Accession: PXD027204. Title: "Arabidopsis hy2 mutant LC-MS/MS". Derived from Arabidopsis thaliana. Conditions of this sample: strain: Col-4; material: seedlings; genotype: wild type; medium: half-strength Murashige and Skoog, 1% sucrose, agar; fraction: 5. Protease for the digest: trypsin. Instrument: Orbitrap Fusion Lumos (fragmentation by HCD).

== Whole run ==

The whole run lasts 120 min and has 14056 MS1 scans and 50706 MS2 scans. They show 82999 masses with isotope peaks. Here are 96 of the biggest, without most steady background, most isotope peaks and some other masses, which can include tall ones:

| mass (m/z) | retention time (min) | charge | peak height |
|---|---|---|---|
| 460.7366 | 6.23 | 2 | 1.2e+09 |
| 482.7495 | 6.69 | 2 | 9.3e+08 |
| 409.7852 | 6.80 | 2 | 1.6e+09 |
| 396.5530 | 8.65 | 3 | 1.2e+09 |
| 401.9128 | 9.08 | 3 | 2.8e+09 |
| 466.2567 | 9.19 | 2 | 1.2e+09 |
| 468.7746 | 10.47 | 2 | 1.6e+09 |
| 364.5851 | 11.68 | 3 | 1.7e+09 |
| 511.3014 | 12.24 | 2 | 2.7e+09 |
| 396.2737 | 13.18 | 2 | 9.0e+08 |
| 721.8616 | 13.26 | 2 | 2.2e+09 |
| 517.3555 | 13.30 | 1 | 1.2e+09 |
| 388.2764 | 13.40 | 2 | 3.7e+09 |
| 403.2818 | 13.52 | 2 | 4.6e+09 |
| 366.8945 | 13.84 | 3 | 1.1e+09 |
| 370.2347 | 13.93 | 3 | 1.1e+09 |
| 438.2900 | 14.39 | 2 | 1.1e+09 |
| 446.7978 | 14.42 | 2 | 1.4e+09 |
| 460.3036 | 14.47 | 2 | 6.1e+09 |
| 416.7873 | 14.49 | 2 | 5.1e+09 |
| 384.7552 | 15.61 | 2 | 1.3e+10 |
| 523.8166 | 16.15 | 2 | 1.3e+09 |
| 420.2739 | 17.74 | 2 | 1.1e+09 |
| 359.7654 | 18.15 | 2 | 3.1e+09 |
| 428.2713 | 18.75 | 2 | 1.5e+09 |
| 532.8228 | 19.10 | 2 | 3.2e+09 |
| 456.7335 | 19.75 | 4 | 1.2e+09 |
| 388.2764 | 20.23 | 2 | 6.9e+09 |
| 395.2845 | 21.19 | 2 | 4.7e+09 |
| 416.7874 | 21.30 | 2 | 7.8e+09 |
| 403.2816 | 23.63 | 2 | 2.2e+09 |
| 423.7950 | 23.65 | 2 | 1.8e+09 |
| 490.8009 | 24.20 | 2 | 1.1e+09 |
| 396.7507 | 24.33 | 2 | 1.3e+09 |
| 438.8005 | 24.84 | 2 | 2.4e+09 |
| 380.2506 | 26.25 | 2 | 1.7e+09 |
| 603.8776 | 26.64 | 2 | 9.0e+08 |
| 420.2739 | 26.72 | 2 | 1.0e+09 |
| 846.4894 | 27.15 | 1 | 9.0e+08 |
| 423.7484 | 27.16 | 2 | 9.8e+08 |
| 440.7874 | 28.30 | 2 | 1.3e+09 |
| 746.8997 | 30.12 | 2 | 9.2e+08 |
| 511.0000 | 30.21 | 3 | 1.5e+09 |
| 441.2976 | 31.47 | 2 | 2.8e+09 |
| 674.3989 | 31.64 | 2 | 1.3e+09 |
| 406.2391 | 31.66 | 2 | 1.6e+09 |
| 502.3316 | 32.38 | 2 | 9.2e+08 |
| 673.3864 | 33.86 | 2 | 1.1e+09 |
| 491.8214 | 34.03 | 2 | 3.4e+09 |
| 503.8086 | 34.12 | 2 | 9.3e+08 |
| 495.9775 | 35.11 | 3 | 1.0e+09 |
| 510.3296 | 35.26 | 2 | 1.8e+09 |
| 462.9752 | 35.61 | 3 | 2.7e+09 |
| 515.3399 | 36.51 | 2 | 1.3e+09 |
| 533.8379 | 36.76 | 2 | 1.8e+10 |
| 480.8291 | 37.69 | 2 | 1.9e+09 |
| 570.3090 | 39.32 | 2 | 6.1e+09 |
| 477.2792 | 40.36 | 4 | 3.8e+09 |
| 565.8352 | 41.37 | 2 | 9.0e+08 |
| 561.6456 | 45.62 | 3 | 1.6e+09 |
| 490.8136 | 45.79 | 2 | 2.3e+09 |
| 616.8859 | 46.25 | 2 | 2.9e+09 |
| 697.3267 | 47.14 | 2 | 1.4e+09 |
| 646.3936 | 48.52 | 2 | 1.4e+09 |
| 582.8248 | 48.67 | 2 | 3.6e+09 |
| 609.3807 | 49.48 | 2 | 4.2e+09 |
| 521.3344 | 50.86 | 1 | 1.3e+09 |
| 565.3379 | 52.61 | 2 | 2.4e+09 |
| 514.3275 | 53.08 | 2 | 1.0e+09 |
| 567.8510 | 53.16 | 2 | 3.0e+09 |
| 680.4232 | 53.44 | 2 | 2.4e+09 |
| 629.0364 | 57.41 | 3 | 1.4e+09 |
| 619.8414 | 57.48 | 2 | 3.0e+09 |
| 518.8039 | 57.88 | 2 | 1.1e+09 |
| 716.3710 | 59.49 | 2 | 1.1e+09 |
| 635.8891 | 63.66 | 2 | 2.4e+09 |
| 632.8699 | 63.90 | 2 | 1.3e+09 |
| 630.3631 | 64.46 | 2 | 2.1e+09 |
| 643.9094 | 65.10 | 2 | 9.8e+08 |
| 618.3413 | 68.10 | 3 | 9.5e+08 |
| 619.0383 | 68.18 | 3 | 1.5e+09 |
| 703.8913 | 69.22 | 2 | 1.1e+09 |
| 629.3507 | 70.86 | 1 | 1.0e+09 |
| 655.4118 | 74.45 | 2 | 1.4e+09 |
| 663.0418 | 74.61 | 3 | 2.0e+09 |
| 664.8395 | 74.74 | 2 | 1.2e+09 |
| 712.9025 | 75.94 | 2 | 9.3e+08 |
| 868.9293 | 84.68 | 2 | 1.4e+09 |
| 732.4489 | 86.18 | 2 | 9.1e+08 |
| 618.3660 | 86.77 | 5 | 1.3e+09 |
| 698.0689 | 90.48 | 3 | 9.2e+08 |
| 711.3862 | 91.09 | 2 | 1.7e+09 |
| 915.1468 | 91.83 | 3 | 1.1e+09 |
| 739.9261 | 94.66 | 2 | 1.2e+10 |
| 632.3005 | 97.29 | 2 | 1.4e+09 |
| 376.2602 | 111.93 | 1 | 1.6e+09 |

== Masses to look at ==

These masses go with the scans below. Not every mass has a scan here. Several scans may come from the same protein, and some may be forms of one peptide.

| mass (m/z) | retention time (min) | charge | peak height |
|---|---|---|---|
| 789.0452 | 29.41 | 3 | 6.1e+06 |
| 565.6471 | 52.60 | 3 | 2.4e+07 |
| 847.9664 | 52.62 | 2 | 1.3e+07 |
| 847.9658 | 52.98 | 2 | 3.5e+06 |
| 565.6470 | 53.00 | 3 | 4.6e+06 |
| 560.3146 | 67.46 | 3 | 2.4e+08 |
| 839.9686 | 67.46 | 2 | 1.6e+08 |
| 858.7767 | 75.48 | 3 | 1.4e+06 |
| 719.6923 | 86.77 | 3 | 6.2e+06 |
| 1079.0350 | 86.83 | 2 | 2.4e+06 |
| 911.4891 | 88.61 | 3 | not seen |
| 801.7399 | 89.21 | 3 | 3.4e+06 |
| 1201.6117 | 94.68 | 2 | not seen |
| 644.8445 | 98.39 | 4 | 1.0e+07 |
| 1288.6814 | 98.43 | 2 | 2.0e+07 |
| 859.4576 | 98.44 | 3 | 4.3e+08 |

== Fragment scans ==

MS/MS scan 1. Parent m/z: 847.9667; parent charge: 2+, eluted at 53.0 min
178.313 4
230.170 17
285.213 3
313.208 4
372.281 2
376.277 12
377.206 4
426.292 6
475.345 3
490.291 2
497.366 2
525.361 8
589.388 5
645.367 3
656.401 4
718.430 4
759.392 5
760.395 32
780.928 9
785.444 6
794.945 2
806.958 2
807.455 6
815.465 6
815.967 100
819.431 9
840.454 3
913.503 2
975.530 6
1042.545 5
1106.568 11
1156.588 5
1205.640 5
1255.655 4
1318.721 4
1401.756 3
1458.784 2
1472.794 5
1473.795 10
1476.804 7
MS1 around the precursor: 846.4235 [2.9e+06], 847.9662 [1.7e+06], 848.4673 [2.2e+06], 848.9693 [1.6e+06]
Ion assignments:
ion	m/z
intact tag	230.17
y1	376.28
b1	377.21
b2-CH4SO	426.29
y2	475.35
b2	490.29
b3-CH4SO	525.36
y3	589.39
b4-CH4SO	656.40
y4	718.43
b5-CH4SO	785.44
precursor-CH4SO 2+	815.97
b6-CH4SO	913.50
y6	975.53
b7-CH4SO	1042.55
y7	1106.57
b8-CH4SO	1156.59
y8	1205.64
b9-CH4SO	1255.66
y9	1318.72
ID: [+229.1629]-M[+15.9949]LVMEQENVK[+229.1629]
Match confidence: near certain, 99%
Source protein: Ribulose bisphosphate carboxylase/oxygenase activase, chloroplastic (RCA, P10896)

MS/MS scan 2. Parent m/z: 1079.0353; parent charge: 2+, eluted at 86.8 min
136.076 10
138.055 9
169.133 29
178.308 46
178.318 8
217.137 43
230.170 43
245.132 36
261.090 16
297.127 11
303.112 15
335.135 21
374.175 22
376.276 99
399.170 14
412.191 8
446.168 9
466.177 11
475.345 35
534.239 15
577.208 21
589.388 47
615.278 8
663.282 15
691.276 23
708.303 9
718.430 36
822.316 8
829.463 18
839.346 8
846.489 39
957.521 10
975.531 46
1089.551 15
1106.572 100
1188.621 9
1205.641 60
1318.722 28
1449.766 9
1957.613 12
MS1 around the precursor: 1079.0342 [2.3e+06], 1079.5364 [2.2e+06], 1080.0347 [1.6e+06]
Compared with scan 1, the neutral mass is about 462.14 Da heavier. The peaks in common include that scan's y1, y2, y3, y4, y6, y7, y8 and y9. Moved by the same mass: scan 1's b1 to 839.35 (b7 here).
Ion assignments:
ion	m/z
imm(Y)	136.08
a2	217.14
intact tag	230.17
b2	245.13
int. ME	261.09
int. GNM	303.11
int. YGN	335.14
b3	374.18
y1	376.28
int. YGNM	466.18
y2	475.35
y3	589.39
b6-NH3	691.28
b6	708.30
y4	718.43
b7-NH3	822.32
y5-NH3	829.46
b7	839.35
y5	846.49
y6-H2O	957.52
y6	975.53
y7-NH3	1089.55
y7	1106.57
y8-NH3	1188.62
y8	1205.64
y9	1318.72
y10	1449.77
ID: LMEYGNMLVMEQENVK[+229.1629]
Match confidence: near certain, 99%
Source protein: Ribulose bisphosphate carboxylase/oxygenase activase, chloroplastic (RCA, P10896)

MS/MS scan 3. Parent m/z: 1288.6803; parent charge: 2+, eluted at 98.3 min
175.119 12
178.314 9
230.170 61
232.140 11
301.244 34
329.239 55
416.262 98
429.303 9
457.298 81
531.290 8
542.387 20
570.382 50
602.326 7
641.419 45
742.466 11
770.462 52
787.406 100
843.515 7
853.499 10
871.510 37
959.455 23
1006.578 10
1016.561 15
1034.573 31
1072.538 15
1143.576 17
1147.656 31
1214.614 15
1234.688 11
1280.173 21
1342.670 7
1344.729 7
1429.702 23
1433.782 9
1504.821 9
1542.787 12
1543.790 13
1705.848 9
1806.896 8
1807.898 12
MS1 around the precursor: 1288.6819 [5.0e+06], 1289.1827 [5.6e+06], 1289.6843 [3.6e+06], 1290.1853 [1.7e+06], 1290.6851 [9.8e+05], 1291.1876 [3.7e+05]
Ion assignments:
ion	m/z
y1	175.12
intact tag	230.17
y2	232.14
a1	301.24
b1	329.24
y4	416.26
a2	429.30
b2	457.30
y5	531.29
a3	542.39
b3	570.38
y6	602.33
b4	641.42
a5	742.47
b5	770.46
y8	787.41
a6	843.52
b6-H2O	853.50
b6	871.51
y10	959.46
a7	1006.58
b7-H2O	1016.56
b7	1034.57
y11	1072.54
y12	1143.58
b8	1147.66
y13	1214.61
b9	1234.69
precursor-NH3 2+	1280.17
y14	1342.67
b10-H2O	1344.73
y15	1429.70
b11	1433.78
b12	1504.82
y16	1542.79
y16 iso1	1543.79
y17	1705.85
y18	1806.90
y18 iso1	1807.90
ID: [+229.1629]-VQLAETYLSQAALGDANADAIGR
Match confidence: near certain, 99%
Source protein: Ribulose bisphosphate carboxylase/oxygenase activase, chloroplastic (RCA, P10896)

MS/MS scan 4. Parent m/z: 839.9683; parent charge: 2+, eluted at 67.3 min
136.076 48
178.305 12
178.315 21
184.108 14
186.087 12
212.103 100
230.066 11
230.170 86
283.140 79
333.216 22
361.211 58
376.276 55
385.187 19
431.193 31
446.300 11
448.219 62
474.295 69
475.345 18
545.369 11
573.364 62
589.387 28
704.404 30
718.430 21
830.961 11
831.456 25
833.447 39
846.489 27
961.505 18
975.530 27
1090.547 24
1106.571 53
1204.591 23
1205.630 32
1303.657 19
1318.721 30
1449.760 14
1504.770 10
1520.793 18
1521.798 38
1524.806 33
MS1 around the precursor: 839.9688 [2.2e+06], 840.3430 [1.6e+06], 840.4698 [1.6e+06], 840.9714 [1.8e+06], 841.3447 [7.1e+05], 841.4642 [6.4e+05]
Against scan 1, the neutral mass is about 16.00 Da lighter. The peaks in common include that scan's y1, y2, y3, y4, y6, y7, y8 and y9. Moved by the same mass: that scan's b1 to 361.21, b2 to 474.30.
Ion assignments:
ion	m/z
intact tag	230.17
a1	333.22
b1	361.21
y1	376.28
a2	446.30
b2	474.30
y2	475.35
a3	545.37
b3	573.36
y3	589.39
b4	704.40
y4	718.43
precursor-H2O 2+	830.96
precursor-NH3 2+	831.46
b5	833.45
y5	846.49
b6	961.51
y6	975.53
b7	1090.55
y7	1106.57
b8	1204.59
y8	1205.63
b9	1303.66
y9	1318.72
ID: [+229.1629]-MLVMEQENVK[+229.1629]
Match confidence: near certain, 99%
Source protein: Ribulose bisphosphate carboxylase/oxygenase activase, chloroplastic (RCA, P10896)

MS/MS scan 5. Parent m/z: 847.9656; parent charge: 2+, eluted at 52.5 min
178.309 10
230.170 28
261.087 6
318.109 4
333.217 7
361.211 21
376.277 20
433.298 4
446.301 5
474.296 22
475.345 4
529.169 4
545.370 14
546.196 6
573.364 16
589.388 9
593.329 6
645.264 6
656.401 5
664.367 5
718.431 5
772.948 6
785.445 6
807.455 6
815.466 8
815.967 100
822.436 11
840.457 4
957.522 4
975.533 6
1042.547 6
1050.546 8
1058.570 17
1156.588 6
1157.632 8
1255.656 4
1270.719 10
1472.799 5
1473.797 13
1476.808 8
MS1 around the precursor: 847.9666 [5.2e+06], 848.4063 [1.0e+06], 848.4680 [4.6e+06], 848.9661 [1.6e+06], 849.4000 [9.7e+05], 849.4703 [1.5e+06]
The same precursor as scan 1. A modification may sit on another residue here, which would move the fragments between the two sites. The peaks in common include scan 1's y1, y2, y3, y4 and y6.
Ion assignments:
ion	m/z
intact tag	230.17
a1	333.22
b1	361.21
y1	376.28
a2	446.30
b2	474.30
y2	475.35
a3	545.37
b3	573.36
y3	589.39
b4-CH4SO	656.40
y4	718.43
b5-CH4SO	785.45
precursor-CH4SO 2+	815.97
y6-H2O	957.52
y6	975.53
b7-CH4SO	1042.55
y7-CH4SO	1058.57
b8-CH4SO	1156.59
y8-CH4SO	1157.63
b9-CH4SO	1255.66
y9-CH4SO	1270.72
ID: [+229.1629]-MLVM[+15.9949]EQENVK[+229.1629]
Match confidence: near certain, 99%
Source protein: Ribulose bisphosphate carboxylase/oxygenase activase, chloroplastic (RCA, P10896)

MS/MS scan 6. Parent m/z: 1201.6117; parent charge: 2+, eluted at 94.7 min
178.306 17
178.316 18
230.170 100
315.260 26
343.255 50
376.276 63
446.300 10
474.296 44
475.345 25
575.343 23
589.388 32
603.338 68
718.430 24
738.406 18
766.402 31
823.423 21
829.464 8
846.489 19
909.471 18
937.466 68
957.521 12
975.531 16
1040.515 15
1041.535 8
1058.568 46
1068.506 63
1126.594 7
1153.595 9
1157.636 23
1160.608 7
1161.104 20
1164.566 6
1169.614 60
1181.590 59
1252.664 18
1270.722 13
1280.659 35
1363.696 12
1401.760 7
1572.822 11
Relative to scan 2, this peptide measures about 245.15 Da heavier. Recurring here: that scan's y1, y2, y3, y4, y5 and y6.
Ion assignments:
ion	m/z
intact tag	230.17
a1	315.26
b1	343.26
y1	376.28
a2	446.30
b2	474.30
y2	475.35
a3	575.34
y3	589.39
b3	603.34
y4	718.43
a4	738.41
b4	766.40
b5	823.42
y5-NH3	829.46
y5	846.49
a6	909.47
b6	937.47
y6-H2O	957.52
y6	975.53
a7	1040.52
y7-CH4SO	1058.57
b7	1068.51
a8	1153.60
y8-CH4SO	1157.64
b8-NH3	1164.57
precursor-CH4SO 2+	1169.61
b8	1181.59
a9	1252.66
y9-CH4SO	1270.72
b9	1280.66
b10-CH4SO	1363.70
y10-CH4SO	1401.76
y12-CH4SO	1572.82
ID: [+229.1629]-LMEYGNMLVM[+15.9949]EQENVK[+229.1629]
Match confidence: near certain, 99%
Source protein: Ribulose bisphosphate carboxylase/oxygenase activase, chloroplastic (RCA, P10896)

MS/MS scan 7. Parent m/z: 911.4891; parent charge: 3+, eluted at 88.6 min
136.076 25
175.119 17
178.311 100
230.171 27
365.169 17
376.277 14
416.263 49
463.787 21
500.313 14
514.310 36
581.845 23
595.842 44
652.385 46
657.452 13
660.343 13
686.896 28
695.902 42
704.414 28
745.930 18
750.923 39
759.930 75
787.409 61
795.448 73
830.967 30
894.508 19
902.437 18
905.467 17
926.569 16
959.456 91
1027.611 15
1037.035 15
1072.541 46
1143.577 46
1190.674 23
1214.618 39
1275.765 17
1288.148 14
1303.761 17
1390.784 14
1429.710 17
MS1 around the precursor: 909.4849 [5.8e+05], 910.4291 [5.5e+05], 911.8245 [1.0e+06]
Compared with scan 3, the neutral mass is about 156.10 Da heavier. Recurring here: scan 3's y1, y4, y8, y10, y11, y12, y13 and y15. Shifted by that mass: scan 3's b5 to 926.57 (b6 here), b6 to 1027.61 (b7 here), b7 to 1190.67 (b8 here), b8 to 1303.76 (b9 here), b9 to 1390.78 (b10 here).
Ion assignments:
ion	m/z
imm(Y)	136.08
y1	175.12
intact tag	230.17
y4	416.26
b6 2+	463.79
b7 2+	514.31
b8 2+	595.84
b9 2+	652.39
b10-H2O 2+	686.90
b10 2+	695.90
b11-H2O 2+	750.92
b11 2+	759.93
y8	787.41
b12 2+	795.45
b13 2+	830.97
y9	902.44
b6	926.57
y10	959.46
b7	1027.61
y11	1072.54
y12	1143.58
b8	1190.67
y13	1214.62
a9	1275.77
b9	1303.76
b10	1390.78
y15	1429.71
ID: [+229.1629]-RVQLAETYLSQAALGDANADAIGR
Match confidence: near certain, 99%
Source protein: Ribulose bisphosphate carboxylase/oxygenase activase, chloroplastic (RCA, P10896)

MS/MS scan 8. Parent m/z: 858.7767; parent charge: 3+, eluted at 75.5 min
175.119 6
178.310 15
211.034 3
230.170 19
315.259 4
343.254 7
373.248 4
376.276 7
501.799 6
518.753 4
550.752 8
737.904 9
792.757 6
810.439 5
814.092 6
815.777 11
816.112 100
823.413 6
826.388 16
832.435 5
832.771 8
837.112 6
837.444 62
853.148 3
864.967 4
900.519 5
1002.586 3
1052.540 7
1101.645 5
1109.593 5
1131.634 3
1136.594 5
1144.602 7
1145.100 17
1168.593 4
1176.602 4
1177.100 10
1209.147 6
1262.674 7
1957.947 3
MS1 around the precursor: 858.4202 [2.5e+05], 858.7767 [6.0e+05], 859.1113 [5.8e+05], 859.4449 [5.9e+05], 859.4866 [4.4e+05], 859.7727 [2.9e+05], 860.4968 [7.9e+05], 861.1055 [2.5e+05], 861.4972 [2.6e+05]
Ion assignments:
ion	m/z
y1	175.12
intact tag	230.17
a1	315.26
b1	343.25
y4 2+	373.25
y6 2+	501.80
precursor-CH4SO 3+	837.44
y6	1002.59
y7	1131.63
y8	1262.67
ID: [+229.1629]-LM[+15.9949]EYGNM[+15.9949]LVMEQENVK[+229.1629]R
Match confidence: very likely, 90%
Source protein: Ribulose bisphosphate carboxylase/oxygenase activase, chloroplastic (RCA, P10896)

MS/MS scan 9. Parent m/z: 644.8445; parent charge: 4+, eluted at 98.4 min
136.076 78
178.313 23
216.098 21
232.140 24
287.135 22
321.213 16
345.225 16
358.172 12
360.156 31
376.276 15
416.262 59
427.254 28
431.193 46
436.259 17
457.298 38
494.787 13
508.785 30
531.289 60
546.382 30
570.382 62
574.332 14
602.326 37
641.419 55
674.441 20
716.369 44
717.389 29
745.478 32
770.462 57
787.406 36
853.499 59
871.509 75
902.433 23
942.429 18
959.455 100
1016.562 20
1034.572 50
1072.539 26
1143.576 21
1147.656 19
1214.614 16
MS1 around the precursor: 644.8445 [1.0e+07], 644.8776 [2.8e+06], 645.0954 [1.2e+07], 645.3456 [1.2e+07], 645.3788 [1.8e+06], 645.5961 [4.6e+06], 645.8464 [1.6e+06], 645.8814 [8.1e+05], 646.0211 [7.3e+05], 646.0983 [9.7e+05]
Same neutral mass as scan 3, in a different charge state and at about the same time. Shared peaks include scan 3's y4, y5, y6, y8, y10, y11, y12 and y13.
Ion assignments:
ion	m/z
imm(Y)	136.08
int. SQ	216.10
y2	232.14
int. SQA	287.14
y3	345.23
int. SQAA	358.17
y4	416.26
b2	457.30
y5	531.29
b3	570.38
y6	602.33
b4	641.42
y7	716.37
b5	770.46
y8	787.41
b6-H2O	853.50
b6	871.51
y9	902.43
y10-NH3	942.43
y10	959.46
b7-H2O	1016.56
b7	1034.57
y11	1072.54
y12	1143.58
b8	1147.66
y13	1214.61
ID: [+229.1629]-VQLAETYLSQAALGDANADAIGR
Match confidence: near certain, 99%
Source protein: Ribulose bisphosphate carboxylase/oxygenase activase, chloroplastic (RCA, P10896)

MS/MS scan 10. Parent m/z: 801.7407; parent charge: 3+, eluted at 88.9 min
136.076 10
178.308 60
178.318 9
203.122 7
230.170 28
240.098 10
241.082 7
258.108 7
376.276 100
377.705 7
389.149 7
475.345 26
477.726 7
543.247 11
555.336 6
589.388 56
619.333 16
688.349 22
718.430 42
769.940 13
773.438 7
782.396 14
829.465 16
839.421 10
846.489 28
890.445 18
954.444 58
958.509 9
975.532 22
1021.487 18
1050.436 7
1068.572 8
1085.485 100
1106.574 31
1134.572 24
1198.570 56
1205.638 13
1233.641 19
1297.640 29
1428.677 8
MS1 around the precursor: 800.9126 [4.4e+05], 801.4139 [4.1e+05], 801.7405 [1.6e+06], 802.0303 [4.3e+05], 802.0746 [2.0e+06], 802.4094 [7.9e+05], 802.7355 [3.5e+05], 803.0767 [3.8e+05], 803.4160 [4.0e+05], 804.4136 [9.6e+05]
Against scan 6, the neutral mass is about 0.99 Da heavier. The peaks in common include scan 6's y1, y2, y3, y4, y5 and y6.
Ion assignments:
ion	m/z
imm(Y)	136.08
intact tag	230.17
int. EQ-H2O	240.10
int. EQ	258.11
y1	376.28
int. MEQ	389.15
y2	475.35
b3-CH4SO	555.34
y3	589.39
b3	619.33
y4	718.43
b4	782.40
y5-NH3	829.47
b5	839.42
y5	846.49
b6-CH4SO	890.45
b6	954.44
y6-NH3	958.51
y6	975.53
b7-CH4SO	1021.49
b7	1085.49
y7	1106.57
b8-CH4SO	1134.57
b8	1198.57
y8	1205.64
b9-CH4SO	1233.64
b9	1297.64
b10	1428.68
ID: [+229.1629]-LM[+15.9949]EYGN[+0.9840]MLVMEQENVK[+229.1629]
Match confidence: near certain, 99%
Source protein: Ribulose bisphosphate carboxylase/oxygenase activase, chloroplastic (RCA, P10896)

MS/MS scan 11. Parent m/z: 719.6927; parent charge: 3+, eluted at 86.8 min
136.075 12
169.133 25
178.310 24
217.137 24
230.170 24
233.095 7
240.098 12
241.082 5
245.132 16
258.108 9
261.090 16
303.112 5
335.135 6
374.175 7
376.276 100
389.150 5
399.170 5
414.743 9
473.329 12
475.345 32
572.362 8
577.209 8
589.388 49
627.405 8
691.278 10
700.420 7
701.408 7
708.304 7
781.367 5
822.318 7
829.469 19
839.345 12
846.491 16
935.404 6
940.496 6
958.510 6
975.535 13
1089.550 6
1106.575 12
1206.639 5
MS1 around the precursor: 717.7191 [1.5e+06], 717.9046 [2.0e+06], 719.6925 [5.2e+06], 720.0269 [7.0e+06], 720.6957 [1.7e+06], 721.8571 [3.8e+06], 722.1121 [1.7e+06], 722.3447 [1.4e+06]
The same neutral mass as scan 2, at another charge and at about the same time. Recurring here: scan 2's b6, b7, y1, y2, y3, y5, y6 and y7.
Ion assignments:
ion	m/z
imm(Y)	136.08
a2	217.14
intact tag	230.17
int. ME-CO	233.10
int. EQ-H2O	240.10
b2	245.13
int. EQ	258.11
int. ME	261.09
int. GNM	303.11
int. YGN	335.14
b3	374.18
y1	376.28
int. MEQ	389.15
y5-H2O 2+	414.74
y2	475.35
y3-NH3	572.36
y3	589.39
b6-NH3	691.28
y4-H2O	700.42
y4-NH3	701.41
b6	708.30
b7-NH3	822.32
y5-NH3	829.47
b7	839.35
y5	846.49
b8-NH3	935.40
y6-NH3	958.51
y6	975.54
y7-NH3	1089.55
y7	1106.58
ID: LMEYGNMLVMEQENVK[+229.1629]
Match confidence: near certain, 99%
Source protein: Ribulose bisphosphate carboxylase/oxygenase activase, chloroplastic (RCA, P10896)

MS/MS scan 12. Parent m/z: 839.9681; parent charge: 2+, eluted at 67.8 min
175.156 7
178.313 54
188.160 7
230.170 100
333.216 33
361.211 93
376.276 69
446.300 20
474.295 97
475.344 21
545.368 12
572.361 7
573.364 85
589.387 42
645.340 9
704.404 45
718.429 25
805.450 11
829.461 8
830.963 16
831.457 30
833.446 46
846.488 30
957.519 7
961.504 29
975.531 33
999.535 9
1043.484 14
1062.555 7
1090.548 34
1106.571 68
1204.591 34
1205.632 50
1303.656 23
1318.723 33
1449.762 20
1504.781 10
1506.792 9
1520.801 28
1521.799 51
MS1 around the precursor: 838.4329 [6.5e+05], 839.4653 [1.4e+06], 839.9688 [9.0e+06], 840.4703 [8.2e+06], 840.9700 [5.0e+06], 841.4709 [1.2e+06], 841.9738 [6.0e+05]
Same precursor as scan 4. Shared peaks include that scan's y2, y3, y4, y5, y6, y7, y8 and y9.
Ion assignments:
ion	m/z
intact tag	230.17
a1	333.22
b1	361.21
y1	376.28
a2	446.30
b2	474.30
y2	475.34
a3	545.37
y3-NH3	572.36
b3	573.36
y3	589.39
b4	704.40
y4	718.43
a5	805.45
y5-NH3	829.46
precursor-H2O 2+	830.96
precursor-NH3 2+	831.46
b5	833.45
y5	846.49
y6-H2O	957.52
b6	961.50
y6	975.53
a7	1062.56
b7	1090.55
y7	1106.57
b8	1204.59
y8	1205.63
b9	1303.66
y9	1318.72
ID: [+229.1629]-MLVMEQENVK[+229.1629]
Match confidence: near certain, 99%
Source protein: Ribulose bisphosphate carboxylase/oxygenase activase, chloroplastic (RCA, P10896)

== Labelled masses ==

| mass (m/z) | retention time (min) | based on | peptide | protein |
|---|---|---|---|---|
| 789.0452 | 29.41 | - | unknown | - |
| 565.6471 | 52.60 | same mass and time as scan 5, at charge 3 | [+229.1629]-MLVM[+15.9949]EQENVK[+229.1629] | RCA |
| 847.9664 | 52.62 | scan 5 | [+229.1629]-MLVM[+15.9949]EQENVK[+229.1629] | RCA |
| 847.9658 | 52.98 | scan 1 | [+229.1629]-M[+15.9949]LVMEQENVK[+229.1629] | RCA |
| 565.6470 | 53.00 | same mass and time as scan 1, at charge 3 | [+229.1629]-M[+15.9949]LVMEQENVK[+229.1629] | RCA |
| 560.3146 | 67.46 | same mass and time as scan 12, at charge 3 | [+229.1629]-MLVMEQENVK[+229.1629] | RCA |
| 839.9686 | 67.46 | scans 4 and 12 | [+229.1629]-MLVMEQENVK[+229.1629] | RCA |
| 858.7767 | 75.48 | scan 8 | [+229.1629]-LM[+15.9949]EYGNM[+15.9949]LVMEQENVK[+229.1629]R | RCA |
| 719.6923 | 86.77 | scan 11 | LMEYGNMLVMEQENVK[+229.1629] | RCA |
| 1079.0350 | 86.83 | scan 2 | LMEYGNMLVMEQENVK[+229.1629] | RCA |
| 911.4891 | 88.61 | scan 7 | [+229.1629]-RVQLAETYLSQAALGDANADAIGR | RCA |
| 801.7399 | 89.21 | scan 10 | [+229.1629]-LM[+15.9949]EYGN[+0.9840]MLVMEQENVK[+229.1629] | RCA |
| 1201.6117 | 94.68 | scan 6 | [+229.1629]-LMEYGNMLVM[+15.9949]EQENVK[+229.1629] | RCA |
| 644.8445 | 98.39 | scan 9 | [+229.1629]-VQLAETYLSQAALGDANADAIGR | RCA |
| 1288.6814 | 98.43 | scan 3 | [+229.1629]-VQLAETYLSQAALGDANADAIGR | RCA |
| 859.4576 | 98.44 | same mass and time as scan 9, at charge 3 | [+229.1629]-VQLAETYLSQAALGDANADAIGR | RCA |

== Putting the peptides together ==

- Scans 1, 2, 3, 4, 5, 6, 7, 8, 9, 10, 11 and 12: 5 peptides of Ribulose bisphosphate carboxylase/oxygenase activase, chloroplastic (RCA, P10896). These scans cover residues 393-432 of its 474 residues.